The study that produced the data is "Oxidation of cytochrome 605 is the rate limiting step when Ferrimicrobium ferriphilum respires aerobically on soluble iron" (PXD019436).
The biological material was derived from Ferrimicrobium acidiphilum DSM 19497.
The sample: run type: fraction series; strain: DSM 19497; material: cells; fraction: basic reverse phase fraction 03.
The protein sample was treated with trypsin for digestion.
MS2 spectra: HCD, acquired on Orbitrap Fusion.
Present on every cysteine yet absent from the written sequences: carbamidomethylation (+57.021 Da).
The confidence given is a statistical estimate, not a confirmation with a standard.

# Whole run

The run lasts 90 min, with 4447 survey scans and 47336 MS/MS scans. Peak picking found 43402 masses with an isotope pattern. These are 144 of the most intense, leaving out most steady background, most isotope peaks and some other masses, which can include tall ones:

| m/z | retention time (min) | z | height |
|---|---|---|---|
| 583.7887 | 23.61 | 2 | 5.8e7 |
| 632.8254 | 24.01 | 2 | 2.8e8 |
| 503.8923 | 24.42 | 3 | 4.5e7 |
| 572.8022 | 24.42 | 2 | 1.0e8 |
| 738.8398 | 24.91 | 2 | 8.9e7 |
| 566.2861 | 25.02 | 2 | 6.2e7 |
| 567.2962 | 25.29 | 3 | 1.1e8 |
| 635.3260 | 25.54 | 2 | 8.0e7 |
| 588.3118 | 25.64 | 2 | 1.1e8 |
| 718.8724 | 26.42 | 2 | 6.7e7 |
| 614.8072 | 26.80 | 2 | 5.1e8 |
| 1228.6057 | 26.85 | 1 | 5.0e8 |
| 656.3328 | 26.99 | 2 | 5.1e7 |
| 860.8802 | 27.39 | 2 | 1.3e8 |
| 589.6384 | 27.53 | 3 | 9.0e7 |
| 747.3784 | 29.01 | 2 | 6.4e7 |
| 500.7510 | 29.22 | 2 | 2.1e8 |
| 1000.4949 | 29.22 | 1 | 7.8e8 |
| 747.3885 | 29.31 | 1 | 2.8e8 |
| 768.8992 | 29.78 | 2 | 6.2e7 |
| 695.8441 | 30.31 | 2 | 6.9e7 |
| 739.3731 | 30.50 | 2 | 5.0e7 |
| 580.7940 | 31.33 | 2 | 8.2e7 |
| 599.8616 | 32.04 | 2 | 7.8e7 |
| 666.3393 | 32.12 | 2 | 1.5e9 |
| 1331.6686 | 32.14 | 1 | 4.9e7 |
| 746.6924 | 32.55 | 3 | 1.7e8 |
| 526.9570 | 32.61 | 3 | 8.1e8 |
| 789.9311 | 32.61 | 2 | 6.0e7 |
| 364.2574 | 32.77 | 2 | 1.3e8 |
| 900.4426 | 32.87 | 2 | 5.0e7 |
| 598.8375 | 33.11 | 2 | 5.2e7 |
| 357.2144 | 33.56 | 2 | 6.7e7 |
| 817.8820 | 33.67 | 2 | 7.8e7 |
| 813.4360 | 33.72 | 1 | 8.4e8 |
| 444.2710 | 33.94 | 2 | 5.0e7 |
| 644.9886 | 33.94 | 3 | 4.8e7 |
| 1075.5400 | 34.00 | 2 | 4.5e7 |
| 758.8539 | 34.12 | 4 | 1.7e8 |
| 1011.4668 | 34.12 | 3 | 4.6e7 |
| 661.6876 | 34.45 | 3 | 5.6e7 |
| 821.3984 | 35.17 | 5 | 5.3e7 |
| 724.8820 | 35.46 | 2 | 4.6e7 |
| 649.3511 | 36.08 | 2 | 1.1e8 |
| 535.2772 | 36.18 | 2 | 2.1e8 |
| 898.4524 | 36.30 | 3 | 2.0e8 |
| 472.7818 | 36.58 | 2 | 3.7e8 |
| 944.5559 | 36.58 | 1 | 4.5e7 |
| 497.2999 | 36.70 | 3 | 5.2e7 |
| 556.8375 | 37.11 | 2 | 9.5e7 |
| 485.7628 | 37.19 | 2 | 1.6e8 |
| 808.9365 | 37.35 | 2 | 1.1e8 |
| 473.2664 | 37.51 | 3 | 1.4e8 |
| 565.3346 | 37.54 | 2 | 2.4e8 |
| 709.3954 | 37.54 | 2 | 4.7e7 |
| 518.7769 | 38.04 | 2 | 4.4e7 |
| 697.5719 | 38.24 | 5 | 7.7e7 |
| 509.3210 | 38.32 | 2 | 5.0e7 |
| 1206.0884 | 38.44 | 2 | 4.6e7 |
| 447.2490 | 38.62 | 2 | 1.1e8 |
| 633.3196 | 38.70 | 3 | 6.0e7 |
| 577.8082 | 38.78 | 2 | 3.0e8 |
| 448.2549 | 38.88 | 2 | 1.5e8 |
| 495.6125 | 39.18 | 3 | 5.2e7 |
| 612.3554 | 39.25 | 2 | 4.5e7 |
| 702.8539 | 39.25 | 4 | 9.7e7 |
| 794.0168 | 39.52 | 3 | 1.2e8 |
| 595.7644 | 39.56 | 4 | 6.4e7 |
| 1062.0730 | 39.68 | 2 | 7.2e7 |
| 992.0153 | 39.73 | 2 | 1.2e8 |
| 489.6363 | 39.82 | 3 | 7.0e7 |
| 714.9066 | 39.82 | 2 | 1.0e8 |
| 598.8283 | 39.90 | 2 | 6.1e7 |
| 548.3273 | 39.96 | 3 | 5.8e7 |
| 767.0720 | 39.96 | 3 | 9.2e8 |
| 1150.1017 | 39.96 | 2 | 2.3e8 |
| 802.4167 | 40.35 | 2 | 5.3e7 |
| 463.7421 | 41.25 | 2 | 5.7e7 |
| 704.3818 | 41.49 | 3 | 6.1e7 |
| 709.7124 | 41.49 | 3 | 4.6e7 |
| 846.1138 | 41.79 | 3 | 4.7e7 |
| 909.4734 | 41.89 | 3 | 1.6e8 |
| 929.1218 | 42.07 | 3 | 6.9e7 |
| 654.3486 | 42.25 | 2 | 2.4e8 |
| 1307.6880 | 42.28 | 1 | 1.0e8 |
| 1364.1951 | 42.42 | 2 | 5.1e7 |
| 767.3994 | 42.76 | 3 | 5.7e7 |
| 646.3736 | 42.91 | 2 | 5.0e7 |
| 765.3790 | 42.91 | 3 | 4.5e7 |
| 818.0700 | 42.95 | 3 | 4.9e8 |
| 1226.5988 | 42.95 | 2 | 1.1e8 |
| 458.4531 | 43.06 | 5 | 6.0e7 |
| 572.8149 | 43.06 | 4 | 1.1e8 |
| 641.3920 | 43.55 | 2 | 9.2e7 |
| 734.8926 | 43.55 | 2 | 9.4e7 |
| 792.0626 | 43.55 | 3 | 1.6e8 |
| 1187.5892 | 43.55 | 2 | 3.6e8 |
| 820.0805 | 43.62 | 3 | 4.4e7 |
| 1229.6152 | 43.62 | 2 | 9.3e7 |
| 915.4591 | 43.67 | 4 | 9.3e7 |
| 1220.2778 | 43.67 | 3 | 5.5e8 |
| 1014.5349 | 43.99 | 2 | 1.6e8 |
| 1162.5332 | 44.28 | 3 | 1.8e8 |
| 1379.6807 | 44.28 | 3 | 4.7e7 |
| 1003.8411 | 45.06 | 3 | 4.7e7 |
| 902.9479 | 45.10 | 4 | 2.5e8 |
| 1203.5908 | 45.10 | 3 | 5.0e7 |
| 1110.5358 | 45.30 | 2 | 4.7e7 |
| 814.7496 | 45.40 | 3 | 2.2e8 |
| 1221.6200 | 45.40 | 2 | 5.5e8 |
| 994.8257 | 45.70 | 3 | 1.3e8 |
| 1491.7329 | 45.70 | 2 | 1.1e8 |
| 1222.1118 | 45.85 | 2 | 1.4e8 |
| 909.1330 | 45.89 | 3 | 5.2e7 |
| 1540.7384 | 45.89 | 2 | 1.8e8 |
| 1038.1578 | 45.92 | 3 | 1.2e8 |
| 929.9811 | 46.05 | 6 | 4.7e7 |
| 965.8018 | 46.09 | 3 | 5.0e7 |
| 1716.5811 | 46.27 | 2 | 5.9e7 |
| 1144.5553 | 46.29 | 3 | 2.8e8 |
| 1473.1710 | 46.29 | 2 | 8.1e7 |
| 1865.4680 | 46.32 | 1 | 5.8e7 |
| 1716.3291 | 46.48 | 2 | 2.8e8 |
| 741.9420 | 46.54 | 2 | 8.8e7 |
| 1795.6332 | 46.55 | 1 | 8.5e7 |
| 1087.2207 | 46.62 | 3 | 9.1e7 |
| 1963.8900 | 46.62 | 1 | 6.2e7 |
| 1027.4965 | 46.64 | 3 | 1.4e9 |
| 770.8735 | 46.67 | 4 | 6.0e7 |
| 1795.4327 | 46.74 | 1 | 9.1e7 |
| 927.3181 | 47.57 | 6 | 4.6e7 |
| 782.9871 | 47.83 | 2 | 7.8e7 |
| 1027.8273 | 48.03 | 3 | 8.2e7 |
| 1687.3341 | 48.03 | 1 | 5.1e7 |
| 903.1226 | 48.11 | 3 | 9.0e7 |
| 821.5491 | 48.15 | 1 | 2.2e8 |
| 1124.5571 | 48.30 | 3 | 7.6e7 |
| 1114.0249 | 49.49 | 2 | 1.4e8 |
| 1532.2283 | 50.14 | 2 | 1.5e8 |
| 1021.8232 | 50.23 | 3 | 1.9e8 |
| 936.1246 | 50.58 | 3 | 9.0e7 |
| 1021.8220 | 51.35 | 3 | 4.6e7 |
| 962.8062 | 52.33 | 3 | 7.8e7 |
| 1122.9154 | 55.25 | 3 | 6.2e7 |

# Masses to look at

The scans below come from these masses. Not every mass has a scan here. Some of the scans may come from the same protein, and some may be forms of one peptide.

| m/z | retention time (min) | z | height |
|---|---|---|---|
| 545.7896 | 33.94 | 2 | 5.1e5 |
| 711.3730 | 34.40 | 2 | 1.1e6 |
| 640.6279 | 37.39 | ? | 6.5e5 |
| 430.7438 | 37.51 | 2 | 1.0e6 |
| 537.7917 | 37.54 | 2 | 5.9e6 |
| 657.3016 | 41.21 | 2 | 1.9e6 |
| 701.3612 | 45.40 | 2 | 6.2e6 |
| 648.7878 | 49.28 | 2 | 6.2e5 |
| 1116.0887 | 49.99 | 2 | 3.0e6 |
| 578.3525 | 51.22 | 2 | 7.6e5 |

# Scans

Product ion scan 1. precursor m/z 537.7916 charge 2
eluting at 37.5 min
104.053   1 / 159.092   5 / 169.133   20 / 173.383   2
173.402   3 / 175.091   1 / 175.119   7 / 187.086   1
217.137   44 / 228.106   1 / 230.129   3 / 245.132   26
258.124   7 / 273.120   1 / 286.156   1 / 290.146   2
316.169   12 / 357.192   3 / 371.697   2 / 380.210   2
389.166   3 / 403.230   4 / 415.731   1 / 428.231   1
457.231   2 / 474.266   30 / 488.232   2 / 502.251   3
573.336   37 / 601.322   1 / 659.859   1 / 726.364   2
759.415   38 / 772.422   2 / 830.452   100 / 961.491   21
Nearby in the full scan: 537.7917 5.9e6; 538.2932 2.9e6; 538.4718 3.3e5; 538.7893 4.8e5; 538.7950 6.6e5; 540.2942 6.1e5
Peak labels: y1 +R = 175.119; y2 +D = 290.146; y3 +I = 403.230; y4 +A = 474.266; y5 +V = 573.336; y6 +W = 759.415; y6++ = 380.210; y7 +A = 830.452; y7++ = 415.731; y8 +M = 961.491; b2 +IM = 245.132; b3 +A = 316.169; b4 +W = 502.251; b5 +V = 601.322; y2-NH3 = 273.120; y6-NH3++ = 371.697; a2 = 217.137; int. AW-CO = 230.129; int. AW = 258.124; int. WV = 286.156; int. AWV = 357.192; int. MAW = 389.166; int. AWVA = 428.231; int. MAWV = 488.232; imm M = 104.053; imm W = 159.092
What it could be:
1. IMAWVAIDR	0.99
Source protein: Trehalase (FEAC_05640, A0A0D8FX71)

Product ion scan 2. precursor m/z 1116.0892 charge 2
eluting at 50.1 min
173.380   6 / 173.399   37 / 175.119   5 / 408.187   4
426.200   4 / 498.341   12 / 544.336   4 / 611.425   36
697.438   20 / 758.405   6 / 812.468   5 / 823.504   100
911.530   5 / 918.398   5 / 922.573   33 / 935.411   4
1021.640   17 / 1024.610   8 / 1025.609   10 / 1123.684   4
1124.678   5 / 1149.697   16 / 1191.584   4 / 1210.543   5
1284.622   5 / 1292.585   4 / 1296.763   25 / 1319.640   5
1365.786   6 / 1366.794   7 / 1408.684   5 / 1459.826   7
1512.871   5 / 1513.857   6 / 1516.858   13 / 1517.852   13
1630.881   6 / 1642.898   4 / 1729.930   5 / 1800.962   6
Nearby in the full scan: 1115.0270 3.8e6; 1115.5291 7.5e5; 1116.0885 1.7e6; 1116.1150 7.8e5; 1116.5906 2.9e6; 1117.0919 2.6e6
Peak labels: y1 +R = 175.119; y4 +PIL = 498.341; y5 +L = 611.425; y7 +PD = 823.504; y8 +V = 922.573; y9 +V = 1021.640; y10 +Q = 1149.697; y11 +F = 1296.763; y12 +Y = 1459.826; y13 +G = 1516.858; y14 +N = 1630.881; b9 = 935.411; b11 +FQ = 1210.543; b13 +VV = 1408.684; b9-NH3 = 918.398; b12-NH3 = 1292.585; y13 13C = 1517.852
What it could be:
1. LLGDDSNGYFQVVPDLPILR	0.99
Source protein: Trehalase (FEAC_05640, A0A0D8FX71)
Probable co-eluting peptide: FAIVASEFNQVIVDPLLAGAR, charge 2, m/z 1115.61; its peaks: y7 = 697.438; y8 = 812.468; y9 = 911.530; y10 = 1024.610; y11 = 1123.684; y13 = 1365.786

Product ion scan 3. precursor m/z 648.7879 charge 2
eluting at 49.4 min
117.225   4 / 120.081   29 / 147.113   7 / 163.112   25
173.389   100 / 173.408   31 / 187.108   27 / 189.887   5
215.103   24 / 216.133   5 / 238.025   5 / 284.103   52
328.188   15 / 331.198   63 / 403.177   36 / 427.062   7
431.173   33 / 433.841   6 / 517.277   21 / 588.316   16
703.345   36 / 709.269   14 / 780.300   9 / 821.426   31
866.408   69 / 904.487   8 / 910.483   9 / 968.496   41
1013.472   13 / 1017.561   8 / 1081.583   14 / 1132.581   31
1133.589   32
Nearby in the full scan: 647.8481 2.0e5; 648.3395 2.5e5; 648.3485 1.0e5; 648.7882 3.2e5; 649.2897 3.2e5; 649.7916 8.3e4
Peak labels: y1 +K = 147.113; y3 +PS = 331.198; y4 +W = 517.277; y5 +A = 588.316; y6 +D = 703.345; y7 +Y = 866.408; y8 +F = 1013.472; b2 +WN(-nh3) = 284.103; b3 +F = 431.173; b5 +YD = 709.269; b6 +A = 780.300; y2-H2O = 216.133; a3 = 403.177; imm F = 120.081
What it could be:
1. WN(-nh3)FYDAWPSK	0.75
Source protein: T4-like virus tail tube protein gp19 (FEAC_09130, A0A0D8FVS7), if the peptide is right

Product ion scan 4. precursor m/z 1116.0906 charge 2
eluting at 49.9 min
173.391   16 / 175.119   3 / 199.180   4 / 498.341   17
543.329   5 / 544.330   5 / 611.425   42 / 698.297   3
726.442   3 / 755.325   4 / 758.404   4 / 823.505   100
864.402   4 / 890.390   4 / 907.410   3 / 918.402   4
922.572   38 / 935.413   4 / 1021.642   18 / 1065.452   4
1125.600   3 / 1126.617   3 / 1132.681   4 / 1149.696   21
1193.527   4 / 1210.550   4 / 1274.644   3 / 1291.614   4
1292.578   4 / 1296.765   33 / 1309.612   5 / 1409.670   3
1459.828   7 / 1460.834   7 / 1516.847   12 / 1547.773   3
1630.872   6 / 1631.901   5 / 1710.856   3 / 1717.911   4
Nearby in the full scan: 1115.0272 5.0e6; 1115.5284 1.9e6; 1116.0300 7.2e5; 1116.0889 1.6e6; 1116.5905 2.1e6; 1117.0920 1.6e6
The same precursor as scan 2 and at about the same time. Recurring here: scan 2's y7, y8, y9, y10, y11, y12, y13 and y14.
Peak labels: y1 +R = 175.119; y4 +PIL = 498.341; y5 +L = 611.425; y6 +D = 726.442; y7 +P = 823.505; y8 +V = 922.572; y9 +V = 1021.642; y10 +Q = 1149.696; y11 +F = 1296.765; y12 +Y = 1459.828; y13 +G = 1516.847; y14 +N = 1630.872; y15 +S = 1717.911; b9 = 935.413; b11 +FQ = 1210.550; b12 +V = 1309.612; y10-NH3 = 1132.681; b7-NH3 = 698.297; b8-NH3 = 755.325; b10-NH3 = 1065.452; b11-NH3 = 1193.527; b12-NH3 = 1292.578; a2 = 199.180; a9 = 907.410; y12 13C = 1460.834
What it could be:
1. LLGDDSNGYFQVVPDLPILR	0.99
Source protein: Trehalase (FEAC_05640, A0A0D8FX71)

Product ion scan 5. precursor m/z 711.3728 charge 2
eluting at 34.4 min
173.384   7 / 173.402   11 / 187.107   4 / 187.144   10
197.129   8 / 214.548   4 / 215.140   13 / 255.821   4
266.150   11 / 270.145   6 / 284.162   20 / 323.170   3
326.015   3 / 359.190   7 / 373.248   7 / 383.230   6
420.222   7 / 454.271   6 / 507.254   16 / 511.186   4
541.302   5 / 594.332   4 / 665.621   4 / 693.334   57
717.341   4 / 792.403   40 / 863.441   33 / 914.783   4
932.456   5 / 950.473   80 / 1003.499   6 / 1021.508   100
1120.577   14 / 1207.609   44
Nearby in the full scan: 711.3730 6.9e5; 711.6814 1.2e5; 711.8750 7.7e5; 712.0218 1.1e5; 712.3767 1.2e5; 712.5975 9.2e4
Peak labels: y4 = 420.222; y5 +S = 507.254; y6 +W = 693.334; y7 +V = 792.403; y8 +A = 863.441; y9 +S = 950.473; y10 +A = 1021.508; y11 +V = 1120.577; y12 +S = 1207.609; b2 +LT = 215.140; y9-H2O = 932.456; y10-H2O = 1003.499; b2-H2O = 197.129; b3-H2O = 284.162; b4-H2O = 383.230; b5-H2O = 454.271; b6-H2O = 541.302; a2 = 187.144; int. SV = 187.107
What it could be:
1. LTSVASAVWSASSR	0.99
Source protein: Transposase IS116/IS110/IS902 family protein (FEAC_14070, A0A0D8FUF2)

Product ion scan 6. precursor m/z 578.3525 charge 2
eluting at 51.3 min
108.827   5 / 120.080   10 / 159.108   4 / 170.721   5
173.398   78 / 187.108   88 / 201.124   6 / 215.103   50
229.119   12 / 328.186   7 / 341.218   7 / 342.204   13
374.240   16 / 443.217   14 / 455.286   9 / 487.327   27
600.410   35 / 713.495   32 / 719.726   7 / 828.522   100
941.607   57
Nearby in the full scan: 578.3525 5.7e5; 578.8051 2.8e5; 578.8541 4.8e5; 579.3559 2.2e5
Peak labels: nothing assigned
What it could be: no confident match

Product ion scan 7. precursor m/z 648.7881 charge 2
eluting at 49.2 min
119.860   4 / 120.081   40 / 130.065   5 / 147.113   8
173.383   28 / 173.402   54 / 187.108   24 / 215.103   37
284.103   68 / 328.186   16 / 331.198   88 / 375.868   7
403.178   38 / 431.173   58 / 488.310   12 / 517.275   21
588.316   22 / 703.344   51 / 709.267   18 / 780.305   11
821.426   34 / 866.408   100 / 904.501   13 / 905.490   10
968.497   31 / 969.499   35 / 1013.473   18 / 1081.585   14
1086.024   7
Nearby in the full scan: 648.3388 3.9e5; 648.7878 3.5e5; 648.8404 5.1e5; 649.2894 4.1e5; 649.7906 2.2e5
Peak labels: y1 +K = 147.113; y3 +PS = 331.198; y4 +W = 517.275; y5 +A = 588.316; y6 +D = 703.344; y7 +Y = 866.408; y8 +F = 1013.473; b2 +WN(-nh3) = 284.103; b3 +F = 431.173; b5 +YD = 709.267; b6 +A = 780.305; a3 = 403.178; imm F = 120.081
What it could be:
1. WN(-nh3)FYDAWPSK	0.75
Source protein: T4-like virus tail tube protein gp19 (FEAC_09130, A0A0D8FVS7), if the peptide is right

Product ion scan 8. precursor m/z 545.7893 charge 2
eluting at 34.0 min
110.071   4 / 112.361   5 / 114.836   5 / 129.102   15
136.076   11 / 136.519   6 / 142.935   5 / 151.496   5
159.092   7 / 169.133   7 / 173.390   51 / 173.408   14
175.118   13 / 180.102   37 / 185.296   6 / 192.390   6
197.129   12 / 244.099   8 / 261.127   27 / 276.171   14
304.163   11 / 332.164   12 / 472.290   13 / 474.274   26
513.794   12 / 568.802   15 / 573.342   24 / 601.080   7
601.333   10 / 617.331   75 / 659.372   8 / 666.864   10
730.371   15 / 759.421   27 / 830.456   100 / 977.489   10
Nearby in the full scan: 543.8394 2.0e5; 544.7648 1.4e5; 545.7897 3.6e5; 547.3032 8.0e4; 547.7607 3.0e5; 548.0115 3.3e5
Compared with scan 1, this peptide measures about 16.00 Da heavier. The peaks in common include that scan's y1, y4, y5, y6 and y7. Moved by the same mass: scan 1's b2 to 261.127, b3 to 332.164, y8 to 977.489.
Peak labels: y1 +R = 175.118; y4 +AID = 474.274; y5 +V = 573.342; y6 +W = 759.421; y7 +A = 830.456; y8 +M(ox) = 977.489; b2 +IM(ox) = 261.127; b3 +A = 332.164; b2-CH4SO = 197.129; a3 = 304.163; p-CH4SO++ = 513.794; imm W = 159.092
What it could be:
1. IM(ox)AWVAIDR	0.99
Source protein: Trehalase (FEAC_05640, A0A0D8FX71)

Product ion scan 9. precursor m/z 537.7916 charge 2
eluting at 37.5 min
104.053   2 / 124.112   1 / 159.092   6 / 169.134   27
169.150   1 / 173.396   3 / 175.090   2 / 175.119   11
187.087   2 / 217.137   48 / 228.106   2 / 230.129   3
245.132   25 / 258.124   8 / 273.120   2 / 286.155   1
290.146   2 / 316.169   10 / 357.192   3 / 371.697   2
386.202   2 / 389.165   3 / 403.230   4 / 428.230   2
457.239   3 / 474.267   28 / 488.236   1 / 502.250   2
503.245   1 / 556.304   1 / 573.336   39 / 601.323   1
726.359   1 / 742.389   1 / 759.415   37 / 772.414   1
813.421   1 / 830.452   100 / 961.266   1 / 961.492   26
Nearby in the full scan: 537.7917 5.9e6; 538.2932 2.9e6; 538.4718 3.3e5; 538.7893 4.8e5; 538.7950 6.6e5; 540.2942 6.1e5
The same precursor as scan 1 and at about the same time. The peaks in common include that scan's y1, y2, y3, y4, y5, y6, y7 and y8.
Peak labels: y1 +R = 175.119; y2 +D = 290.146; y3 +I = 403.230; y4 +A = 474.267; y5 +V = 573.336; y6 +W = 759.415; y7 +A = 830.452; y8 +M = 961.492; b2 +IM = 245.132; b3 +A = 316.169; b4 +W = 502.250; b5 +V = 601.323; y2-NH3 = 273.120; y3-NH3 = 386.202; y4-NH3 = 457.239; y5-NH3 = 556.304; y6-NH3 = 742.389; y6-NH3++ = 371.697; y7-NH3 = 813.421; a2 = 217.137; int. AW-CO = 230.129; int. AW = 258.124; int. WV = 286.155; int. AWV = 357.192; int. MAW = 389.165; int. AWVA = 428.230; int. MAWV = 488.236; imm M = 104.053; imm W = 159.092
What it could be:
1. IMAWVAIDR	0.99
Source protein: Trehalase (FEAC_05640, A0A0D8FX71)

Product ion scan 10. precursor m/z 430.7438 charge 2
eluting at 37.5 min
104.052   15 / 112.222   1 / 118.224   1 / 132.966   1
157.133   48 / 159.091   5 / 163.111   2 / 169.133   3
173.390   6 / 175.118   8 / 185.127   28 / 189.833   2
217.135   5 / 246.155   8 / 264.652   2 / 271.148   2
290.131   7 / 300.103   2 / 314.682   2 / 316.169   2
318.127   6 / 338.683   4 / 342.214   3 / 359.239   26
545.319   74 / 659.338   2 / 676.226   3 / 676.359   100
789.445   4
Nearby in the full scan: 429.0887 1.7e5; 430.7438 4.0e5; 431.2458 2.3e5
Peak labels: y1 +R = 175.118; y2 +A = 246.155; y3 +L = 359.239; y4 +W = 545.319; y5 +M = 676.359; y5++ = 338.683; y6 +L = 789.445; b2 +AL = 185.127; b3 +M = 316.169; y3-NH3 = 342.214; y4-NH3++ = 264.652; y5-NH3 = 659.338; a2 = 157.133; int. MW-CO = 290.131; int. MW = 318.127; imm M = 104.052; imm W = 159.091
What it could be:
1. ALMWLAR	0.99
Source protein: Putative FAD-linked oxidoreductase (FEAC_22310, A0A0D8FUV2)

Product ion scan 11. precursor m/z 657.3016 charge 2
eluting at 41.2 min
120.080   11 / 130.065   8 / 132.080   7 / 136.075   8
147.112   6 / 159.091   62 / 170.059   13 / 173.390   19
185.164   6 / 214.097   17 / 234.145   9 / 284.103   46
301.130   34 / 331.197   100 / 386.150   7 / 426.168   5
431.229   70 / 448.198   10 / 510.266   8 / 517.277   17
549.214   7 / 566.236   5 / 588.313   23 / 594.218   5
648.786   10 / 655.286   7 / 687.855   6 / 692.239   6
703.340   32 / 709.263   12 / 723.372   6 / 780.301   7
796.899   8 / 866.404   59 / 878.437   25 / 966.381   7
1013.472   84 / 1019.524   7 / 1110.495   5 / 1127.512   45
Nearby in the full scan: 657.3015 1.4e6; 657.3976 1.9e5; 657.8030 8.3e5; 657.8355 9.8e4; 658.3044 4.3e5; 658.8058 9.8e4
Peak labels: y1 +K = 147.112; y2 +S = 234.145; y3 +P = 331.197; y4 +W = 517.277; y5 +A = 588.313; y6 +D = 703.340; y7 +Y = 866.404; y8 +F = 1013.472; y9 +N = 1127.512; b2 +WN = 301.130; b3 +F = 448.198; y9-NH3 = 1110.495; b2-NH3 = 284.103; b5-NH3 = 709.263; b6-NH3 = 780.301; b7-NH3 = 966.381; p-NH3++ = 648.786; int. FYD = 426.168; imm F = 120.080; imm Y = 136.075; imm W = 159.091
What it could be:
1. WNFYDAWPSK	0.99
Source protein: T4-like virus tail tube protein gp19 (FEAC_09130, A0A0D8FVS7)

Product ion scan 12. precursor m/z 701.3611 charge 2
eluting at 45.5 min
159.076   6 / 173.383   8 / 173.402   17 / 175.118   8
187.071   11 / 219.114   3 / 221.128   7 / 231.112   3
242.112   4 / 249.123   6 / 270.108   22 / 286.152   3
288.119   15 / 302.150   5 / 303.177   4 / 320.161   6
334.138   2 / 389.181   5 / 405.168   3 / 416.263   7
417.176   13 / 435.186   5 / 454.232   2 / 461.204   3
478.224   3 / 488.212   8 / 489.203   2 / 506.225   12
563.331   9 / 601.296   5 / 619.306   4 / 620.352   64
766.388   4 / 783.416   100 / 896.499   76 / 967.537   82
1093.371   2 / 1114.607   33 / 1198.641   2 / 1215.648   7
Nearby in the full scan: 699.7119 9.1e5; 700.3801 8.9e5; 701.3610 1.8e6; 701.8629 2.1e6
Peak labels: y1 +R = 175.118; y2 +Q = 303.177; y3 +L = 416.263; y4 +F = 563.331; y5 +G = 620.352; y6 +Y = 783.416; y7 +L = 896.499; y8 +A = 967.537; y9 +F = 1114.607; y10 +T = 1215.648; b2 +DA = 187.071; b3 +T = 288.119; b4 +F = 435.186; b5 +A = 506.225; b6 +L = 619.306; y2-NH3 = 286.152; y6-NH3 = 766.388; b3-H2O = 270.108; b4-H2O = 417.176; b5-H2O = 488.212; b6-H2O = 601.296; a2 = 159.076; int. FA = 219.114; int. TF-CO = 221.128; int. TF-H2O = 231.112; int. TF = 249.123; int. ATF-H2O = 302.150; int. ATF = 320.161
What it could be:
1. DATFALYGFLQR	0.99
Source protein: Trehalase (FEAC_05640, A0A0D8FX71)

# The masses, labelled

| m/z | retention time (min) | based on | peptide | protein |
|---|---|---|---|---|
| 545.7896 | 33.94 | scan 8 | IM(ox)AWVAIDR | Trehalase (A0A0D8FX71) |
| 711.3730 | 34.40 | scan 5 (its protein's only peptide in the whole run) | LTSVASAVWSASSR | Transposase IS116/IS110/IS902 family protein (A0A0D8FUF2) (rests on one peptide) |
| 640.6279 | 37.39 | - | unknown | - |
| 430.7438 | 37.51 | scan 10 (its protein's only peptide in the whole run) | ALMWLAR | Putative FAD-linked oxidoreductase (A0A0D8FUV2) (rests on one peptide) |
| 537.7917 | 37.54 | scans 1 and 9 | IMAWVAIDR | Trehalase (A0A0D8FX71) |
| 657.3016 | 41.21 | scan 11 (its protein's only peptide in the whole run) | WNFYDAWPSK | T4-like virus tail tube protein gp19 (A0A0D8FVS7) (rests on one peptide) |
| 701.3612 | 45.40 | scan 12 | DATFALYGFLQR | Trehalase (A0A0D8FX71) |
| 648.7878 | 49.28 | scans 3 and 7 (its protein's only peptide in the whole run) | WN(-nh3)FYDAWPSK (uncertain) | T4-like virus tail tube protein gp19 (A0A0D8FVS7), if the peptide is right (rests on one peptide) |
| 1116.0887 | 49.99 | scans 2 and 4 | LLGDDSNGYFQVVPDLPILR | Trehalase (A0A0D8FX71) |
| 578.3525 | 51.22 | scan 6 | unknown | - |

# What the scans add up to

- Scans 1, 2, 4, 8, 9 and 12: 3 peptides of Trehalase (FEAC_05640, A0A0D8FX71). These scans cover residues 43-62, 266-277 and 403-411 of its 595 residues.